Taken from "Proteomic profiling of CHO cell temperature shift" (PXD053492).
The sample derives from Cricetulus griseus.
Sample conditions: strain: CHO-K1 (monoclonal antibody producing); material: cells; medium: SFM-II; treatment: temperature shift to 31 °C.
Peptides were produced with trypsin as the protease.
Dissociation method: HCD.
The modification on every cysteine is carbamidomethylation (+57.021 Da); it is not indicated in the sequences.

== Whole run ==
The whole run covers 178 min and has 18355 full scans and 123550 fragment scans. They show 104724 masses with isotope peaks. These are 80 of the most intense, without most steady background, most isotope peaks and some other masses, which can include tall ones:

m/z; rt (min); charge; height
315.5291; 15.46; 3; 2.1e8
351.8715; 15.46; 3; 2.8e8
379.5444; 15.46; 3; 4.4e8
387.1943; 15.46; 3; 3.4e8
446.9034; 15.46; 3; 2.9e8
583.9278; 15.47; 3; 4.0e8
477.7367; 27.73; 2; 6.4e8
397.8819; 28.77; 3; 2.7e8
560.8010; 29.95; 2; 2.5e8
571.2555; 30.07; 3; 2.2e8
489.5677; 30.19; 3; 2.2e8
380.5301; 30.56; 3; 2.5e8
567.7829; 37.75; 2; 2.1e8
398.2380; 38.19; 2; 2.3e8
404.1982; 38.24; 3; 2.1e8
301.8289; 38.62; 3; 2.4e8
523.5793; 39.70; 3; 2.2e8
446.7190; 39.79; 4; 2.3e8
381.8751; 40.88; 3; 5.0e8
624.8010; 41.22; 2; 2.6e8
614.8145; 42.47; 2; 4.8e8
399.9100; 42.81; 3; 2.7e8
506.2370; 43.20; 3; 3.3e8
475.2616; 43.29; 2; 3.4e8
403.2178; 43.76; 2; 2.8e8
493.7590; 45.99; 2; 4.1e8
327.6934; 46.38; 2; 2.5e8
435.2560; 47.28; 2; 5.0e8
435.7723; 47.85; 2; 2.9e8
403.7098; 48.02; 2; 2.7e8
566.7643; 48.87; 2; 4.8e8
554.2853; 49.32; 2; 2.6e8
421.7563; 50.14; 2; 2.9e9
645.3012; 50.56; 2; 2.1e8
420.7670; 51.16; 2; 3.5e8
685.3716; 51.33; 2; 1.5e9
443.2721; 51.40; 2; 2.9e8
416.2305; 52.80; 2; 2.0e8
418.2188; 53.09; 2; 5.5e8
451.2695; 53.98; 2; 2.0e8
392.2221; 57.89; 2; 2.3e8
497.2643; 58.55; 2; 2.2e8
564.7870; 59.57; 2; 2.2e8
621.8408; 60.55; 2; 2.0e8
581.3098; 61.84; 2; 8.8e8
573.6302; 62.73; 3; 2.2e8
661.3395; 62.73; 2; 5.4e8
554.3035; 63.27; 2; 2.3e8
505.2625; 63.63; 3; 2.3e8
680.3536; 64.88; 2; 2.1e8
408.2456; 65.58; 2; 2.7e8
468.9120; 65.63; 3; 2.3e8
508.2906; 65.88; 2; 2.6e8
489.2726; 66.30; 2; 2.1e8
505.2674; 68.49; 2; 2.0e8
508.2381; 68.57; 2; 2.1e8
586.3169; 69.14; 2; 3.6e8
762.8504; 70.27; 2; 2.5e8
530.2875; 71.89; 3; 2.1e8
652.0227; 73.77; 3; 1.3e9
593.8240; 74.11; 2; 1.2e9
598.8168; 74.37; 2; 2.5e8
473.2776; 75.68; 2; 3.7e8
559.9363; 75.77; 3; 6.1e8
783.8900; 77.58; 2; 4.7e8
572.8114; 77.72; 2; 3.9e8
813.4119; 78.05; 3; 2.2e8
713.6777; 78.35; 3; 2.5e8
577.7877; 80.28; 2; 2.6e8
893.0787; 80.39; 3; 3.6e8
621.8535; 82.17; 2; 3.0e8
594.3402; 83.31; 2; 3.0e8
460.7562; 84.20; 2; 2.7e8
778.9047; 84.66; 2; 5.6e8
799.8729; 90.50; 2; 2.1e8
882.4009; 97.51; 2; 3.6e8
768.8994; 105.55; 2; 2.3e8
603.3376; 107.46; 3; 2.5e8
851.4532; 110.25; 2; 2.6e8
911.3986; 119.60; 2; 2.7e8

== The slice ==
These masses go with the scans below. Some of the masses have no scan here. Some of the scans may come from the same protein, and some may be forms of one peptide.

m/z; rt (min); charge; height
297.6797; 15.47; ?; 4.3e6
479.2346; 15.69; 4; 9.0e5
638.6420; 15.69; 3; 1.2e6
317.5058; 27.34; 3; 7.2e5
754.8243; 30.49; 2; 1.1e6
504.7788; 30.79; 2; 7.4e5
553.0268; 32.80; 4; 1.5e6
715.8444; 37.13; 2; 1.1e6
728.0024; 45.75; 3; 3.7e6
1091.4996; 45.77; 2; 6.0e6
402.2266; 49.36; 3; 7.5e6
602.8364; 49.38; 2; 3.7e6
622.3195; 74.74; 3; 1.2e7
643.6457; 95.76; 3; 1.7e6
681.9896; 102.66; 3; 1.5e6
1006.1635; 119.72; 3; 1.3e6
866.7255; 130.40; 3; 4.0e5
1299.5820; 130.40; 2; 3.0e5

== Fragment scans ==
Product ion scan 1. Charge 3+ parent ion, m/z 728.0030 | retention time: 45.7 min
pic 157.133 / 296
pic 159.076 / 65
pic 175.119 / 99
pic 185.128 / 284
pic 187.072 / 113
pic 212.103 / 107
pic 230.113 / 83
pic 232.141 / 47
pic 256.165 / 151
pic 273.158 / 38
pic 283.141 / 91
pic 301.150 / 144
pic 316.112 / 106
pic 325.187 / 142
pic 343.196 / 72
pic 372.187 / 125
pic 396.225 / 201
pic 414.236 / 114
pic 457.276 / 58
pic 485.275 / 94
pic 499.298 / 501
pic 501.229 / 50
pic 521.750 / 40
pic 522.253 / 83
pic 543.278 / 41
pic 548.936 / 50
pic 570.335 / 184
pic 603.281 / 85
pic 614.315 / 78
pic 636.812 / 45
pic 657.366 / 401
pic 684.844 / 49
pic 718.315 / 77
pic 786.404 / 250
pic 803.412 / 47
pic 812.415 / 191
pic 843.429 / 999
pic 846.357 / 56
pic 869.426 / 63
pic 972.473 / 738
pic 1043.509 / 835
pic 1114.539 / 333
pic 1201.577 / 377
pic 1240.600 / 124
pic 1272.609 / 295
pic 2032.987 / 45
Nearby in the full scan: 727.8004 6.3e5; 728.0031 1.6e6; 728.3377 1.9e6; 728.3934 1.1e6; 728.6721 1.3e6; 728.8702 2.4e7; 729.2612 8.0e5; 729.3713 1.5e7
Peptide candidates:
* [+42.0106]-SGEENPASKPTPVQDAQGDGR (confidence 90%)
Source protein: Platelet-activating factor acetylhydrolase IB subunit alpha1 (Pafah1b3, A0A9J7GHW1)
Ions assigned: y16++ (812.415) | y12 (1240.600) | b2 (187.072) | b3 (316.112) | y1 (175.119) | y6 (603.281) | y7 (718.315) | a2 (159.076) | y17++ (869.426) | y8 (846.357) | y13++ (684.844) | y2 (232.141) | y16-H2O++ (803.412) | y10++ (521.750)
Probable second peptide in the scan: AIASAAEGESAPQVR/2 at m/z 728.87, with b2 (185.128) | b3 (256.165) | b4 (343.196) | b5 (414.236) | b6 (485.275) | y4 (499.298) | y5 (570.335) | b7 (614.315) | y6 (657.366) | y8 (843.429) | y9 (972.473) | y10 (1043.509) | y12 (1201.577)

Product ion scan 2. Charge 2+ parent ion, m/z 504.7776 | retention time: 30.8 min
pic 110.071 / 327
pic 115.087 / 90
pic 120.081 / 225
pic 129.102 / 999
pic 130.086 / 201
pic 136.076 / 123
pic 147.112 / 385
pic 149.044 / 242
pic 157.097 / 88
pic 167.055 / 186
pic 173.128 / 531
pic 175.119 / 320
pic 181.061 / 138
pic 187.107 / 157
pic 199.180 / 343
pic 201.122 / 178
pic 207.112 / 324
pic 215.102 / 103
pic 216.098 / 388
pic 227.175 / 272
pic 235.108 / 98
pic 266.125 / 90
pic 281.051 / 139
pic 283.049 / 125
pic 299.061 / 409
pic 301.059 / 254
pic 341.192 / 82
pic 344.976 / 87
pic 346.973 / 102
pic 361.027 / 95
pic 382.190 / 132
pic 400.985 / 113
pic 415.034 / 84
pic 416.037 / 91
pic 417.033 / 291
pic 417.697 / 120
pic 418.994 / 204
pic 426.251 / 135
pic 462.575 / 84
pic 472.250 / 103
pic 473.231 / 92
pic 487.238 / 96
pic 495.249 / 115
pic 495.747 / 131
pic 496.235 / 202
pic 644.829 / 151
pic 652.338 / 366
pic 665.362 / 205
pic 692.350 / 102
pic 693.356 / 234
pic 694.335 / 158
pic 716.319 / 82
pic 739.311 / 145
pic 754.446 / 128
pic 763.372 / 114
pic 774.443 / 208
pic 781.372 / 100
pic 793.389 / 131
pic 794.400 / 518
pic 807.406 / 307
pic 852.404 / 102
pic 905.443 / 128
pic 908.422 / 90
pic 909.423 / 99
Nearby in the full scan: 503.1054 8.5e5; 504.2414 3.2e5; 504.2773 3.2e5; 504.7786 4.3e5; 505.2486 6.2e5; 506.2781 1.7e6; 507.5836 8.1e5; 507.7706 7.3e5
Peptide candidates: no peptide assigned

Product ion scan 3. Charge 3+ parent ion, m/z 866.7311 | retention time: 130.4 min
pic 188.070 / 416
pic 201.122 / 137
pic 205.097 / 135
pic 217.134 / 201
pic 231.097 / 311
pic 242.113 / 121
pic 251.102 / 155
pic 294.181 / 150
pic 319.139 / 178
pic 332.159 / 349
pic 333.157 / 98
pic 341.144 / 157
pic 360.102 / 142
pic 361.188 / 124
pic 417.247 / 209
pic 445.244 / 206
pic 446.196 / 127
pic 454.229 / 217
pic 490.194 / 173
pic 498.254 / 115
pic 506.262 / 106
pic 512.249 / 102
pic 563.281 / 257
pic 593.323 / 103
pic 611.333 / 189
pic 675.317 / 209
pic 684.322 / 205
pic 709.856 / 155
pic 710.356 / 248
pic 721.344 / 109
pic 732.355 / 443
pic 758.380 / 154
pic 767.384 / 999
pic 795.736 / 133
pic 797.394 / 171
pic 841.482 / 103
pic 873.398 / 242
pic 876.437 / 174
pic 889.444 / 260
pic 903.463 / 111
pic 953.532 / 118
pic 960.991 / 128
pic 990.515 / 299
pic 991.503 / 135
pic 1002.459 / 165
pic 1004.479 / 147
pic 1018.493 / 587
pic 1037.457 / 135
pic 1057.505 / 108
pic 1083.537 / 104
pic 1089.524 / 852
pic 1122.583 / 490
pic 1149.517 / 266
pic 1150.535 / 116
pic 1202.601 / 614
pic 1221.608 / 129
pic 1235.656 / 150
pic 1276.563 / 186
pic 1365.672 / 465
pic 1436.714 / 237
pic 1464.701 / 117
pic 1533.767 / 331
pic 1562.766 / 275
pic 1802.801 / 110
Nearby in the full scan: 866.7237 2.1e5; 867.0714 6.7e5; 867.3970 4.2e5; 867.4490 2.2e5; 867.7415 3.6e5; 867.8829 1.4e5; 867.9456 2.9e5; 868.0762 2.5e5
Peptide candidates:
* TEIPNELPYNDYFEYFGPDFK (confidence 99%)
Source protein: Histone deacetylase 1 (Hdac1, G3H942)
Ions assigned: b2 (231.097) | y9 (1149.517) | y5 (563.281) | y6 (710.356) | y7 (873.398) | b6 (684.322) | b8-H2O (876.437) | b7 (797.394) | y8 (1002.459) | y2 (294.181) | b9 (1057.505) | y4 (506.262)

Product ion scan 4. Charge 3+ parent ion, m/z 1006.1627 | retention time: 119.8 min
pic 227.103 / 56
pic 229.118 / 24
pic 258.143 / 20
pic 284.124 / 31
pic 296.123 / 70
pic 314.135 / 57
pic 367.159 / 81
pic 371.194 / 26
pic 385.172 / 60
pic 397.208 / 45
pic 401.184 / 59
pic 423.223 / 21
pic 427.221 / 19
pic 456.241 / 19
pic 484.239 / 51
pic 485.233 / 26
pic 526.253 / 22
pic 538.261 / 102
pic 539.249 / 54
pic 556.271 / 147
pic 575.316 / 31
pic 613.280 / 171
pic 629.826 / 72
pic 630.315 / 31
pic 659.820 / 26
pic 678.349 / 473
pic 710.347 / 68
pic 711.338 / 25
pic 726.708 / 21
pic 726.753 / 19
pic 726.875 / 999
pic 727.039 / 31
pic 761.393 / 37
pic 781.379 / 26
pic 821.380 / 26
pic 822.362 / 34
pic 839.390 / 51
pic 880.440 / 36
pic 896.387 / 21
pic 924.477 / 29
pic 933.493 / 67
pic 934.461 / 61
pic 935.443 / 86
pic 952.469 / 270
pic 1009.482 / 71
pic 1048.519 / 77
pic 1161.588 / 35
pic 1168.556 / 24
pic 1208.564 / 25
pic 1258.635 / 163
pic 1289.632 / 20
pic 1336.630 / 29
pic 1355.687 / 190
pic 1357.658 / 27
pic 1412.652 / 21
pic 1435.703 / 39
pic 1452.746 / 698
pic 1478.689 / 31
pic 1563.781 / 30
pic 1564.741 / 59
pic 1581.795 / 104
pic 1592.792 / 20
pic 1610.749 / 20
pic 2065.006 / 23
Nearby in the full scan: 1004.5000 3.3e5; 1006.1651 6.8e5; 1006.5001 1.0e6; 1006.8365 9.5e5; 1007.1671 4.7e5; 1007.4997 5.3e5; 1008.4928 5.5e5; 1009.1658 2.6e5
Peptide candidates:
* ELQNAPDAIPESAVEPPPLDTAWVEATR (confidence 99%)
Source protein: COP9 signalosome complex subunit 1 (Gps1, A0A9J7JXS8)
Ions assigned: y13++ (726.875) | y13 (1452.746) | y12++ (678.349) | b9 (952.469) | y12 (1355.687) | internal PESAVE (613.280) | y11 (1258.635) | b5 (556.271) | y14 (1581.795) | b5-H2O (538.261) | b9-NH3 (935.443) | y9 (1048.519) | y11++ (629.826) | internal PES-H2O (296.123) | y8 (933.493) | b9-H2O (934.461) | internal PESA (385.172) | b15 (1564.741) | internal PES (314.135) | internal PE (227.103) | b5-NH3 (539.249) | internal PESAV (484.239) | b8 (839.390) | internal PDAI (397.208) | b14 (1435.703) | y6 (761.393) | y10 (1161.588) | b8-NH3 (822.362) | y5 (575.316) | internal APD (284.124) | y14-H2O (1563.781) | a9 (924.477) | b13 (1336.630) | b3 (371.194) | b8-H2O (821.380) | b4 (485.233) | internal VE (229.118) | y19 (2065.006) | internal VEPP (423.223) | internal SAV (258.143) | internal IPES (427.221)

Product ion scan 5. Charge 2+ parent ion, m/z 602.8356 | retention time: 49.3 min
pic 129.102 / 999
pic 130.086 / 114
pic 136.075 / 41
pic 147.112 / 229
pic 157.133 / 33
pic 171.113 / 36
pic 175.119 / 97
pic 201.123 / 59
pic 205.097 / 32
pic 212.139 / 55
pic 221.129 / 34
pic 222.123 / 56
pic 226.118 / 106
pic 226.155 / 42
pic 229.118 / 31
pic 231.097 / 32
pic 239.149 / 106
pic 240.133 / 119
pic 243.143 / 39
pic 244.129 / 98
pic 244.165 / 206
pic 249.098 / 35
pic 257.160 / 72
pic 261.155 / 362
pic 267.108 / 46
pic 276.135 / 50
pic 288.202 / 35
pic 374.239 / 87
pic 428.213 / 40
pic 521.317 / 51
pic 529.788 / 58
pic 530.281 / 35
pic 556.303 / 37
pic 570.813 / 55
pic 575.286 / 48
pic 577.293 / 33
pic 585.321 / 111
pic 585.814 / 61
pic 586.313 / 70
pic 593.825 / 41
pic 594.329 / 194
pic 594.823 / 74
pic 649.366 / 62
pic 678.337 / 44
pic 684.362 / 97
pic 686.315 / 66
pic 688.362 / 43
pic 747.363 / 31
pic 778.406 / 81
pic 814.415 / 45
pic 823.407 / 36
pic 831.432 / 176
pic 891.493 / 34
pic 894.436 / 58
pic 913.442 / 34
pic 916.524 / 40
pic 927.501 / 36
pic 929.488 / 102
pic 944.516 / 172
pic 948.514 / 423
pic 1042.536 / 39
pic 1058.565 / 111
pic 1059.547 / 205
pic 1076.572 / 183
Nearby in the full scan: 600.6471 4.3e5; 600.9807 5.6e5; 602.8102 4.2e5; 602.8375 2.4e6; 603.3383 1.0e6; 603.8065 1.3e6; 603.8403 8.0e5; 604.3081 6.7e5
Peptide candidates:
* KQGLEQFINK (confidence 99%)
Source protein: Sorting nexin-3 (Snx3, A0A9J7FI12)
Ions assigned: y1-H2O (129.102) | y8 (948.514) | y2 (261.155) | y1 (147.112) | y9-NH3 (1059.547) | precursor-NH3++ (594.329) | y9 (1076.572) | b7 (831.432) | b8 (944.516) | b2-NH3 (240.133) | y1-NH3 (130.086) | b9 (1058.565) | b2-H2O (239.149) | y2-NH3 (244.129) | b6 (684.362) | y3 (374.239) | y6 (778.406) | b2 (257.160) | y5 (649.366) | b9++ (529.788) | internal QF (276.135) | b7-NH3 (814.415) | precursor-H2O++ (593.825) | a8 (916.524) | internal QGLE (428.213) | y2-H2O (243.143) | b5 (556.303) | b8-NH3 (927.501) | internal GL (171.113) | y9-NH3++ (530.281) | y7 (891.493)

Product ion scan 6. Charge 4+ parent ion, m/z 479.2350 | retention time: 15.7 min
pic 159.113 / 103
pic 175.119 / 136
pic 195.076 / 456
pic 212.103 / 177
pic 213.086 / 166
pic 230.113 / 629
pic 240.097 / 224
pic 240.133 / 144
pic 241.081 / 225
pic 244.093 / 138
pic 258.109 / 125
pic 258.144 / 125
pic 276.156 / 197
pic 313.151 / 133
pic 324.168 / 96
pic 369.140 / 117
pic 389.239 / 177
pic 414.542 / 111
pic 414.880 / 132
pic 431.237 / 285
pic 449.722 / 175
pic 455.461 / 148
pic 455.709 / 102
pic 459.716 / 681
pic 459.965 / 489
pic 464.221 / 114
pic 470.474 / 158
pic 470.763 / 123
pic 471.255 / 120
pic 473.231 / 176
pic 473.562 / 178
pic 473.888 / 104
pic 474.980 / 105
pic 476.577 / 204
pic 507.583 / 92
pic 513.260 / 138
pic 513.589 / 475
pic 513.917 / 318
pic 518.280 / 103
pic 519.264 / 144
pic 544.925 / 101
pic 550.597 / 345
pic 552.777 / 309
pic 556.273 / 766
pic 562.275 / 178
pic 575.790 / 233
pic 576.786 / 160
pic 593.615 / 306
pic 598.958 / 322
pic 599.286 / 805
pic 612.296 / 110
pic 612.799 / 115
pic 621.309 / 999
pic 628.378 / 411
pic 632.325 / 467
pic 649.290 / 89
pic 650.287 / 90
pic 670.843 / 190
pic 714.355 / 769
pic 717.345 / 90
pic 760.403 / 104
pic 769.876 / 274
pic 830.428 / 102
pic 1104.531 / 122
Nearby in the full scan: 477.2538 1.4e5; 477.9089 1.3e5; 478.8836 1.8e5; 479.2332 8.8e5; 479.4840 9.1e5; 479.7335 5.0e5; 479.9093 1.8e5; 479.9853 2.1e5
Peptide candidates:
* TQEQSVHNETKNELEK (confidence 99%)
Source protein: Dynamin-like GTPase OPA1, mitochondrial (Opa1, A0A9J7FY79)
Ions assigned: y10++ (621.309) | y12++ (714.355) | b2 (230.113) | y5 (632.325) | y9++ (552.777) | y7++ (431.237) | y13-NH3++ (769.876) | y12+++ (476.577) | y2 (276.156) | y11++ (670.843) | y14+++ (562.275) | b2-H2O (212.103) | y3 (389.239) | b2-NH3 (213.086) | y13+++ (519.264) | y10+++ M+1 (414.880) | y2-H2O (258.144) | y10-NH3++ (612.799) | y10+++ (414.542) | y10-H2O++ (612.296) | precursor-NH3++++ (474.980) | y4 (518.280) | internal SVH (324.168)

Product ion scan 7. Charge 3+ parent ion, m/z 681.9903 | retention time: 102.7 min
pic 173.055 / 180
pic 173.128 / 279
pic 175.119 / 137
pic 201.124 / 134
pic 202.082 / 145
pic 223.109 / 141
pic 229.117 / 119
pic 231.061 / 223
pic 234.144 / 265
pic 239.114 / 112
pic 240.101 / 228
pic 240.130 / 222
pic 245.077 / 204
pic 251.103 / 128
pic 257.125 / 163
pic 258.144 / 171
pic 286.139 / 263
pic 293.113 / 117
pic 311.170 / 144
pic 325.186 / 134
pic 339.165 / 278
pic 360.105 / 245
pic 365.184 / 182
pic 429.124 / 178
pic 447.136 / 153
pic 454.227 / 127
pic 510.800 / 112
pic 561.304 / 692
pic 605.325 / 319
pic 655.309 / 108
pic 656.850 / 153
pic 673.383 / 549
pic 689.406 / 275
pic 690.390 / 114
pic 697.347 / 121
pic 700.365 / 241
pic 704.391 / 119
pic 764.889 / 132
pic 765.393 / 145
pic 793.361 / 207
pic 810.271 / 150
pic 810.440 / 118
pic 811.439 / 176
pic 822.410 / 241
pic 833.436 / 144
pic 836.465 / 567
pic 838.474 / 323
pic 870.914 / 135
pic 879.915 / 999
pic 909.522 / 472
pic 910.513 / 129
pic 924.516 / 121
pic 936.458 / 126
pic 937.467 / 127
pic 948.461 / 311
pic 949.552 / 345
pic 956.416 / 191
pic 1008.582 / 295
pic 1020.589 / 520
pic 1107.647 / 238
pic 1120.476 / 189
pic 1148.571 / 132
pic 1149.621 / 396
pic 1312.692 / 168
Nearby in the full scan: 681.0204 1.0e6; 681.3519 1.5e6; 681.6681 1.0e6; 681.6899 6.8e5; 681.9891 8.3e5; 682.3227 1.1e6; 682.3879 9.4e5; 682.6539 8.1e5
Peptide candidates:
* DGIDDESYEAIFKPVMSK (confidence 99%)
Source protein: Histone deacetylase 1 (Hdac1, G3H942)
Ions assigned: y15++ (879.915) | y5 (561.304) | y7 (836.465) | y9 (1020.589) | y10 (1149.621) | y8 (949.552) | y6 (689.406) | y2 (234.144) | b3 (286.139) | internal DDE (360.105) | y12++ (700.365) | internal DD (231.061) | internal DE (245.077) | y3 (365.184) | b2 (173.055) | a3 (258.144) | y11 (1312.692) | internal DDES (447.136) | y11++ (656.850) | y13++ M+1 (765.393) | internal SY-CO (223.109) | y15-H2O++ (870.914) | internal ID-CO (201.124) | y13++ (764.889) | internal SY (251.103) | y16++ (936.458) | internal ID (229.117) | internal YE (293.113) | y9++ (510.800)
Probable second peptide in the scan: QQVVAGINFFIK/2 at m/z 682.39, with b2 (257.125) | b8 (810.440) | y8 (909.522) | y9 (1008.582) | y10 (1107.647)

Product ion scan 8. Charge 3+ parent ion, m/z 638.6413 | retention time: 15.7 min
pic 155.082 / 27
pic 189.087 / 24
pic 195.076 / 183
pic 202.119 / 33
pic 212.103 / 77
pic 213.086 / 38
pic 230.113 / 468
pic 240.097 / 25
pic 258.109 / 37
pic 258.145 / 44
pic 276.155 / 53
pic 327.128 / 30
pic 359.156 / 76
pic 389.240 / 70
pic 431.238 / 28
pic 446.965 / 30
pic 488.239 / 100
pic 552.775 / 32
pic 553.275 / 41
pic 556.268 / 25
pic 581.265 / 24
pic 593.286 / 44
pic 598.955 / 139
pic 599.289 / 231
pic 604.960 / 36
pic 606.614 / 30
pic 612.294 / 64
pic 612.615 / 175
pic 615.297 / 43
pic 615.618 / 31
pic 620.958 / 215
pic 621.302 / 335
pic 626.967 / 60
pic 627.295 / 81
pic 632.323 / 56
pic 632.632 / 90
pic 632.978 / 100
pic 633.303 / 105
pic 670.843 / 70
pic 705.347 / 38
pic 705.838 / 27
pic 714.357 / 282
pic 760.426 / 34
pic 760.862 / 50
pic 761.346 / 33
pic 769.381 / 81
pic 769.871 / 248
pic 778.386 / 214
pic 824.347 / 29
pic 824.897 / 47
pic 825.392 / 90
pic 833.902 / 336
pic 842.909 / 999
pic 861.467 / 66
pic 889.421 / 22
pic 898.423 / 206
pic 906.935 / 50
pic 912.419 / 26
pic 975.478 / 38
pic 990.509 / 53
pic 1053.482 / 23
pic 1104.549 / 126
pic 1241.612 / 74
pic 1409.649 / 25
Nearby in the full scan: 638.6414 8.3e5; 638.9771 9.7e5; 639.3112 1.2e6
Same neutral mass as scan 6, in a different charge state and at about the same time. Shared peaks include that scan's y2, y3, y5, y7++, y9++, y10++, y11++ and y12++.
Peptide candidates:
* TQEQSVHNETKNELEK (confidence 99%)
Source protein: Dynamin-like GTPase OPA1, mitochondrial (Opa1, A0A9J7FY79)
Ions assigned: y14++ (842.909) | b2 (230.113) | y14-H2O++ (833.902) | y10++ (621.302) | y12++ (714.357) | y13-NH3++ (769.871) | y13++ (778.386) | y15-NH3++ (898.423) | y9 (1104.549) | y13-H2O++ (769.381) | b2-H2O (212.103) | b3 (359.156) | y10 (1241.612) | y11++ (670.843) | y3 (389.240) | y7 (861.467) | y5 (632.323) | y8 (990.509) | y2 (276.155) | y15++ (906.935) | y2-H2O (258.145) | y5-NH3 (615.297) | y9++ M+1 (553.275) | b2-NH3 (213.086) | y12-H2O++ (705.347) | internal QE (258.109) | y15+++ (604.960) | y6 (760.426) | a2 (202.119) | y9++ (552.775) | y7++ (431.238) | y12-NH3++ (705.838) | internal QE-H2O (240.097)

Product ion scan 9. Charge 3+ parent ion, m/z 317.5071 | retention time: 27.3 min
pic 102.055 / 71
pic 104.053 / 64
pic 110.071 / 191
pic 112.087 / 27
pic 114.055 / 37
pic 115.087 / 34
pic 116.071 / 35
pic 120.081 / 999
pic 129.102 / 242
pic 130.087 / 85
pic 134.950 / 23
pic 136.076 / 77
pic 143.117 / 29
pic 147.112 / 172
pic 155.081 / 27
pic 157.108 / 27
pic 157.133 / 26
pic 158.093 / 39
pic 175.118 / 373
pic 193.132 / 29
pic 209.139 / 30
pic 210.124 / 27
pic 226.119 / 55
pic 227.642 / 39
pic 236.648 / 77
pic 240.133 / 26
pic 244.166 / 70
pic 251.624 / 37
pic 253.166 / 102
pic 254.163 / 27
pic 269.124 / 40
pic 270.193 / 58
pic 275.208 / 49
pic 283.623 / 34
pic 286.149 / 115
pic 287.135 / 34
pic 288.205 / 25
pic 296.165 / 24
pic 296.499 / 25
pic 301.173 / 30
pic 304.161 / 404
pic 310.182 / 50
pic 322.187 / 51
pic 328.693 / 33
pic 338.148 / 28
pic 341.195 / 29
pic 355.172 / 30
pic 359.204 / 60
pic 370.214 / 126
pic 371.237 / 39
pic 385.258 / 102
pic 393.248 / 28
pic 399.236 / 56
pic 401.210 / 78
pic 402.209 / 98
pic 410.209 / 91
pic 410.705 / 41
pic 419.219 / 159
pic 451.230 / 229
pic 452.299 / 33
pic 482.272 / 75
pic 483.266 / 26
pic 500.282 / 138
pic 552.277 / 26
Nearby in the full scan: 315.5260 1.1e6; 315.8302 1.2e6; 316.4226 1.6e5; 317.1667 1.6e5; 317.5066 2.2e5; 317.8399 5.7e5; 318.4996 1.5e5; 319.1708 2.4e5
Peptide candidates:
* LRETFER (confidence 99%)
Source protein: WW domain-binding protein 11 (Wbp11, A0A061HVU3)
Ions assigned: immonium F (120.081) | y2 (304.161) | y1 (175.118) | y3 (451.230) | y6++ (419.219) | b4 (500.282) | y2-H2O (286.149) | b2-NH3 (253.166) | y6-H2O++ (410.209) | b4-H2O (482.272) | immonium E (102.055) | b2 (270.193) | b3 (399.236) | y3++ (226.119) | y6-NH3++ (410.705) | y1-NH3 (158.093) | a3 (371.237) | y2-NH3 (287.135) | y1-H2O (157.108) | immonium R-NH3 (112.087) | y4 (552.277)

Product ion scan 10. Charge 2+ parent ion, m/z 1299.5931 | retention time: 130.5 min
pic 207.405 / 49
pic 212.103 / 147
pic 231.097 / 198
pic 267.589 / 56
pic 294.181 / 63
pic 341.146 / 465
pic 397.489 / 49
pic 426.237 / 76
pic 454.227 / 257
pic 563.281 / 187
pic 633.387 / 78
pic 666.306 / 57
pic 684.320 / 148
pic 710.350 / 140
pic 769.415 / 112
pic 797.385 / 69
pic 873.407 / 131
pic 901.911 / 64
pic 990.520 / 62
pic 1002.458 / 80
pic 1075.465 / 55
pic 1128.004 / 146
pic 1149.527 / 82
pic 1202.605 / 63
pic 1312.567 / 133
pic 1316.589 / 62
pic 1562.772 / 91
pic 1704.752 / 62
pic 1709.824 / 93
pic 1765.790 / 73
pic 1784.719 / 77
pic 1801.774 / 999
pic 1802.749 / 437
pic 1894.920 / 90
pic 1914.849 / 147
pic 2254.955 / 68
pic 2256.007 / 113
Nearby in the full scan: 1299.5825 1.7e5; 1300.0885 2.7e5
The same neutral mass as scan 3, at another charge and at about the same time. The peaks in common include scan 3's b2, b6, y2, y5, y6, y7, y8 and y9.
Peptide candidates:
* TEIPNELPYNDYFEYFGPDFK (confidence 99%)
Source protein: Histone deacetylase 1 (Hdac1, G3H942)
Ions assigned: y14 (1801.774) | internal PNE (341.146) | internal EIPN (454.227) | b2 (231.097) | y5 (563.281) | b6 (684.320) | internal PN (212.103) | y15 (1914.849) | y18++ (1128.004) | y6 (710.350) | y7 (873.407) | y9 (1149.527) | y8 (1002.458) | y2 (294.181) | b6-H2O (666.306)

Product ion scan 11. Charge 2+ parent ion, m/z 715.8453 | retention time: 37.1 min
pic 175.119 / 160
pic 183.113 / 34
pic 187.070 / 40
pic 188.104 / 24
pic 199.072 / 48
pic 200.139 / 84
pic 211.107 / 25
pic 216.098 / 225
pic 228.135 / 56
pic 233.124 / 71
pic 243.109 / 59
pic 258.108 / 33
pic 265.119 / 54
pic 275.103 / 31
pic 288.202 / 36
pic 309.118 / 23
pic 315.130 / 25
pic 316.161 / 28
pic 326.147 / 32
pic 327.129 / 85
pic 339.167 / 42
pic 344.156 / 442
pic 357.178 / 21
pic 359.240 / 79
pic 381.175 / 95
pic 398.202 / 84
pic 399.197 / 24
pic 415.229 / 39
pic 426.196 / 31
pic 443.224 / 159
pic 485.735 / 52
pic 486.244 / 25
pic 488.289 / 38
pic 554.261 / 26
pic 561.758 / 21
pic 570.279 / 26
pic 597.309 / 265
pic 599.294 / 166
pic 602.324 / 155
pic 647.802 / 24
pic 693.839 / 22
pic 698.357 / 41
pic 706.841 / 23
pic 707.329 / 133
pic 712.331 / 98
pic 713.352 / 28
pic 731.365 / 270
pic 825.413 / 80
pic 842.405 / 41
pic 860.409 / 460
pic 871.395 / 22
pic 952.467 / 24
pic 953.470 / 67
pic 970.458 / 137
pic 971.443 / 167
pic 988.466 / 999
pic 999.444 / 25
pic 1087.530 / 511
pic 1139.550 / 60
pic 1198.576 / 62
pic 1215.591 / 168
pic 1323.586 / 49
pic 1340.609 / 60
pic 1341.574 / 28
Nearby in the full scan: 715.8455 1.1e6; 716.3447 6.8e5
Peptide candidates:
* TNQVQEENEALR (confidence 99%)
Source protein: WD repeat-containing protein 91 (Wdr91, A0A8C2MVL0)
Ions assigned: y8 (988.466) | y9 (1087.530) | y7 (860.409) | b3 (344.156) | y6 (731.365) | b2 (216.098) | y10 (1215.591) | y8-NH3 (971.443) | y10-H2O++ (599.294) | y1 (175.119) | b4 (443.224) | y5 (602.324) | y8-H2O (970.458) | precursor-NH3++ (707.329) | b3-NH3 (327.129) | internal QV-CO (200.139) | y3 (359.240) | y10-NH3 (1198.576) | internal NQ (243.109) | internal QV (228.135) | y8-H2O++ (485.735) | b2-NH3 (199.072) | y7-H2O (842.405) | a4 (415.229) | y2 (288.202) | internal QE (258.108) | b3-H2O (326.147) | b4-NH3 (426.196) | y6-H2O (713.352) | a3 (316.161) | b5-NH3 (554.261) | internal NEA (315.130) | a2 (188.104) | precursor-H2O++ (706.841) | y6-H2O++ (357.178)

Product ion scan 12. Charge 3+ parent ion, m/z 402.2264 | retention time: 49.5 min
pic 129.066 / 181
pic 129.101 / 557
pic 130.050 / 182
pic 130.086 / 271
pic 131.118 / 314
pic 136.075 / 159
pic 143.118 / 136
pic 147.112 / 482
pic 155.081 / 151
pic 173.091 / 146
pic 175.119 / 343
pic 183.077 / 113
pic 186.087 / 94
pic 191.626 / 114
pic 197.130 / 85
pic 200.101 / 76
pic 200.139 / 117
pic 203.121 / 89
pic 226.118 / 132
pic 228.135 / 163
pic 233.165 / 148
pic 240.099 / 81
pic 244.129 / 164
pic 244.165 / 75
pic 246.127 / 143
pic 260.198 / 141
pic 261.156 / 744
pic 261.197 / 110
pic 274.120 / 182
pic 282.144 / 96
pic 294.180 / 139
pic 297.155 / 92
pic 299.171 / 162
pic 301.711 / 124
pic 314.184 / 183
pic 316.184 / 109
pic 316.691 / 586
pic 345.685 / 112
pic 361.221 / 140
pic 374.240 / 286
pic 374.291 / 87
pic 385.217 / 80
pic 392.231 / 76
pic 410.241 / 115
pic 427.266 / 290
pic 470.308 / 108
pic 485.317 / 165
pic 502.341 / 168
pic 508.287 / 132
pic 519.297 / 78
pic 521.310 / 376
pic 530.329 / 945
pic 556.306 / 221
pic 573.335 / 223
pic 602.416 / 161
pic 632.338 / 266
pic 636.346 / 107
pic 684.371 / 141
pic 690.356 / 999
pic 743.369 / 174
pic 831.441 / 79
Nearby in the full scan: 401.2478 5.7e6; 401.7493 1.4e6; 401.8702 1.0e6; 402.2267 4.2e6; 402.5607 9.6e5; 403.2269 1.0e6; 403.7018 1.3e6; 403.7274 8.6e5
Same neutral mass as scan 5, at another charge and at about the same time. Shared peaks include that scan's b5, b6, b7, y1, y2 and y3.
Peptide candidates:
* KQGLEQFINK (confidence 99%)
Source protein: Sorting nexin-3 (Snx3, A0A9J7FI12)
Ions assigned: y2 (261.156) | y1-H2O (129.101) | y1 (147.112) | y4 (521.310) | b4 (427.266) | y3 (374.240) | y1-NH3 (130.086) | y5-NH3 (632.338) | b5 (556.306) | b3 (314.184) | y2-NH3 (244.129) | internal QGL (299.171) | b6 (684.371) | b4-NH3 (410.241) | b3-NH3 (297.155) | b7 (831.441)

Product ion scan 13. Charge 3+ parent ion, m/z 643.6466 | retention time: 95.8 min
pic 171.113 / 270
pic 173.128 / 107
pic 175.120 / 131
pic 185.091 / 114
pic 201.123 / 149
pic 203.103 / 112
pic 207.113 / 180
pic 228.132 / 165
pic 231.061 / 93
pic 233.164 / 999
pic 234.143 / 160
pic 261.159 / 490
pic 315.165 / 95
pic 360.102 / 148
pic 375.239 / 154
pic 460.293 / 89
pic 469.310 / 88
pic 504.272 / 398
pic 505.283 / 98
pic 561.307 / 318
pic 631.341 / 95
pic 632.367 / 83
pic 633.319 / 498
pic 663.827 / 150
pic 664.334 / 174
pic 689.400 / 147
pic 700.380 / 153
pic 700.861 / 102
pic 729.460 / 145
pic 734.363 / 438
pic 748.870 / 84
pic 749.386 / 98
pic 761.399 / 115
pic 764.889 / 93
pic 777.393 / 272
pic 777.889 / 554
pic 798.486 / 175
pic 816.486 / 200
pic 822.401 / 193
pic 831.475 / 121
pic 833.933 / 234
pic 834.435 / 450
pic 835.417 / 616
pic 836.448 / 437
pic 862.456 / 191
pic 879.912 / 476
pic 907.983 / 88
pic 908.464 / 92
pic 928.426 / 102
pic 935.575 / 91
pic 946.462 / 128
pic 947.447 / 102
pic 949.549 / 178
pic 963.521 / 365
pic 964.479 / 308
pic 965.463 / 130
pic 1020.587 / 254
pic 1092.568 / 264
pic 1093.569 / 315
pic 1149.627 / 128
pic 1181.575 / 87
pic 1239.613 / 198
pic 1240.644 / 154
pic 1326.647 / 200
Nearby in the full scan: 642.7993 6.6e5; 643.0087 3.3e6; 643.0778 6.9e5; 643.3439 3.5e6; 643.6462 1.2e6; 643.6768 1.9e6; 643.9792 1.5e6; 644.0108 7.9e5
Against scan 7, this peptide measures about 115.03 Da lighter. Recurring here: that scan's y2, y5, y6, y8, y9, y10, y13++ and y15++. Moved by the same mass: scan 7's b3 to 171.113 (b2 here).
Peptide candidates:
* GIDDESYEAIFKPVMSK (confidence 99%)
Source protein: Histone deacetylase 1 (Hdac1, G3H942)
Ions assigned: y15++ (879.912) | y5 (561.307) | b2 (171.113) | y9 (1020.587) | y14++ (822.401) | y8 (949.549) | y2 (234.143) | y6 (689.400) | y10 (1149.627) | y13++ (764.889)

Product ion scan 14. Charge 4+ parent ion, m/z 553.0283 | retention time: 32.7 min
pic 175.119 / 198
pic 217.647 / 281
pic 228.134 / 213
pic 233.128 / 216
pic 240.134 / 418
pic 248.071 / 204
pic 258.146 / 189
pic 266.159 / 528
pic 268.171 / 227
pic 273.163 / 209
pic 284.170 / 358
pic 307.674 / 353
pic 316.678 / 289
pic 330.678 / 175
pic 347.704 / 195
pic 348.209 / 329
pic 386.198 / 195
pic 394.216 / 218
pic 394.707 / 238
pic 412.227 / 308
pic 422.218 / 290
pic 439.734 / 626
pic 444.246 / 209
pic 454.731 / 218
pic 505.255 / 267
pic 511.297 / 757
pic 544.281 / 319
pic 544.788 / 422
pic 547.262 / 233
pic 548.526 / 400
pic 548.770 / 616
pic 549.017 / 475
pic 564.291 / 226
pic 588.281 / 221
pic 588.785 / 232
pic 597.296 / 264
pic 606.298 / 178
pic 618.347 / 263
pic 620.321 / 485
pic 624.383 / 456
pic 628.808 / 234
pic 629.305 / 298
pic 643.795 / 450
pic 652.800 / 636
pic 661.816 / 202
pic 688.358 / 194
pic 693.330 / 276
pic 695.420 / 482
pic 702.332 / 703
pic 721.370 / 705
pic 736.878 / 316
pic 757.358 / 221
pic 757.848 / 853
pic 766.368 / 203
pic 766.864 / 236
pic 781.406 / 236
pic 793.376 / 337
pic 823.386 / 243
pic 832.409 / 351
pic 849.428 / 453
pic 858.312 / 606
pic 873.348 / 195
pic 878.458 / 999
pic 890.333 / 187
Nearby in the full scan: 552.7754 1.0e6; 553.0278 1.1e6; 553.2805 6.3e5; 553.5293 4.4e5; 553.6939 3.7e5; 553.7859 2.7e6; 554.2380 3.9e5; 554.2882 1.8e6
Peptide candidates:
* LKKEDQQQEEEEALVQHK (confidence 99%)
Source protein: WD repeat-containing protein 91 (Wdr91, A0A8C2MVL0)
Ions assigned: b12++ (757.848) | y4 (511.297) | precursor-NH3++++ (548.770) | y2-H2O (266.159) | y6 (695.420) | precursor-NH3++++ M+1 (549.017) | y5 (624.383) | precursor-H2O++++ (548.526) | y2 (284.170) | b5++ (307.674) | b13++ (793.376) | y6++ (348.209) | y3 (412.227) | b10++ M+1 (629.305) | b11++ (693.330) | y10-H2O++ (597.296) | b10++ (628.808) | b9++ (564.291) | y3-H2O (394.216) | y11-NH3++ (661.816) | y10++ (606.298)

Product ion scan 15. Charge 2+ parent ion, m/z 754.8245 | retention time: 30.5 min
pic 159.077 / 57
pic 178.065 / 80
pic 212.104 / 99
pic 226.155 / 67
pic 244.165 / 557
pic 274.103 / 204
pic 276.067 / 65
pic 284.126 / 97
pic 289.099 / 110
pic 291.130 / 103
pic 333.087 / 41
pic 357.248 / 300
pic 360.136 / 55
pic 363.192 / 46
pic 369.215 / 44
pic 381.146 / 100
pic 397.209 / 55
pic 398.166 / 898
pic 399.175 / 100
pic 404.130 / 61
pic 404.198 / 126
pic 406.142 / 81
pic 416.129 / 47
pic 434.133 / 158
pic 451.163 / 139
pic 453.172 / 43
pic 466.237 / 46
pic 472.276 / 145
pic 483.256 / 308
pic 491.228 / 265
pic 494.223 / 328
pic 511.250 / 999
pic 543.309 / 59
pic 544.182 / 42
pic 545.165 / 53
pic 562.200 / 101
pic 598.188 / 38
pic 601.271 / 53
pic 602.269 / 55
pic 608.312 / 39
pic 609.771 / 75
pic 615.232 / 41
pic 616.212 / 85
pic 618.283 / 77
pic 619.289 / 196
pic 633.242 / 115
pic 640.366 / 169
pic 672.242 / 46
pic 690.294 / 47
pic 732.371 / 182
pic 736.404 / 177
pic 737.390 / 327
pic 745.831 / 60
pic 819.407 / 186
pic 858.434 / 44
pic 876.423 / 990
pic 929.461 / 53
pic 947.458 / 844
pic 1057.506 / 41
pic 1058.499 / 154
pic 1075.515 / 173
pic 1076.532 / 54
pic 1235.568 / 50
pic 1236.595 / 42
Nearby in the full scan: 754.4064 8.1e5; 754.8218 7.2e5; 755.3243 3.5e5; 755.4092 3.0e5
Peptide candidates:
* TGDCQAGSLQSCPK (confidence 99%)
Source protein: Chromatin assembly factor 1 subunit A (Chaf1a, G3HCF9)
Ions assigned: y8 (876.423) | y9 (947.458) | y2 (244.165) | y4 (491.228) | b3 (274.103) | y5 (619.289) | y7 (819.407) | y6 (732.371) | y10 (1075.515) | b4 (434.133) | y10-NH3 (1058.499) | y3 (404.198) | b6 (633.242) | internal CQ (289.099) | b5 (562.200) | b6-NH3 (616.212) | a4 (406.142) | y11++ (618.283) | y11-NH3++ (609.771) | y2-H2O (226.155) | internal DC (276.067) | precursor-H2O++ (745.831) | b2 (159.077) | y5-NH3 (602.269) | internal CQA (360.136) | y9-H2O (929.461) | y5-H2O (601.271) | b5-NH3 (545.165) | y11 (1235.568) | b4-H2O (416.129) | b7-H2O (672.242) | b5-H2O (544.182) | internal GDC (333.087) | y10-H2O (1057.506)

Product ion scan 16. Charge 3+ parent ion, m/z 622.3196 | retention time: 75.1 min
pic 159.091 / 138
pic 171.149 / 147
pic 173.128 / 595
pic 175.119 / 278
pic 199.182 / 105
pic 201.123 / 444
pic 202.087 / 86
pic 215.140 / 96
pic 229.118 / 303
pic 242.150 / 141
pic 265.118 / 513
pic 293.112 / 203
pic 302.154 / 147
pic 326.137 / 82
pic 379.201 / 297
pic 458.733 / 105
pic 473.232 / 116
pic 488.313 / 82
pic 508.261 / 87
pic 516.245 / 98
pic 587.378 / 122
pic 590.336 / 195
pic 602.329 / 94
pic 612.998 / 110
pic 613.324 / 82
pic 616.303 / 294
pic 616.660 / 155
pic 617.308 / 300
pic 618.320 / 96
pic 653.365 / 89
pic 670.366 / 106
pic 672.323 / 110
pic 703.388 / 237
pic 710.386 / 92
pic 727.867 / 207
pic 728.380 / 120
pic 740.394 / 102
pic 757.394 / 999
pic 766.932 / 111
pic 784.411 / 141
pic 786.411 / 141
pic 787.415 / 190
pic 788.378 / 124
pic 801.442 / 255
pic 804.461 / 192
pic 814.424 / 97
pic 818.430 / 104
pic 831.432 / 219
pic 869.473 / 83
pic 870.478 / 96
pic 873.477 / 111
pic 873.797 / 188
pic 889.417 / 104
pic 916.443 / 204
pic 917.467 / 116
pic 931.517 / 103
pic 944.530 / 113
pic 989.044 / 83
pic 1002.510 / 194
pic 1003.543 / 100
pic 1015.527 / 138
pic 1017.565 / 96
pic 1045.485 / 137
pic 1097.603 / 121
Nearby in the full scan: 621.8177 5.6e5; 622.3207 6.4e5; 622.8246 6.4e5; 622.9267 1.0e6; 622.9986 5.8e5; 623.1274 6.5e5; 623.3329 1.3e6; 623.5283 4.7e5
Peptide candidates: unassigned

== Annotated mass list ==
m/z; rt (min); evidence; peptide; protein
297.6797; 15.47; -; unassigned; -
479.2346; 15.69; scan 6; TQEQSVHNETKNELEK; Opa1
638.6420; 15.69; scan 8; TQEQSVHNETKNELEK; Opa1
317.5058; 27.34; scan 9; LRETFER; Wbp11
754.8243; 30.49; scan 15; TGDCQAGSLQSCPK; Chaf1a
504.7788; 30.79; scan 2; unassigned; -
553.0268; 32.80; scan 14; LKKEDQQQEEEEALVQHK; Wdr91
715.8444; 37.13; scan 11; TNQVQEENEALR; Wdr91
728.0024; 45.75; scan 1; [+42.0106]-SGEENPASKPTPVQDAQGDGR; Pafah1b3
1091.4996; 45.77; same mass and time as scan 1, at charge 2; [+42.0106]-SGEENPASKPTPVQDAQGDGR; Pafah1b3
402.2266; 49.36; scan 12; KQGLEQFINK; Snx3
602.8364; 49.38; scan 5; KQGLEQFINK; Snx3
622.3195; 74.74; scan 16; unassigned; -
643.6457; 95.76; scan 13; GIDDESYEAIFKPVMSK; Hdac1
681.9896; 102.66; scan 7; DGIDDESYEAIFKPVMSK; Hdac1
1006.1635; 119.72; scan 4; ELQNAPDAIPESAVEPPPLDTAWVEATR; Gps1
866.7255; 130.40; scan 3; TEIPNELPYNDYFEYFGPDFK; Hdac1
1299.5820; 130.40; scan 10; TEIPNELPYNDYFEYFGPDFK; Hdac1

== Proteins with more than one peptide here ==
- Scans 3, 7, 10 and 13: 3 peptides of Histone deacetylase 1 (Hdac1, G3H942). These scans cover residues 230-247 and 322-342 of its 482 residues.
- Scans 11 and 14: 2 peptides of WD repeat-containing protein 91 (Wdr91, A0A8C2MVL0). These scans cover residues 185-196 and 209-226 of its 745 residues.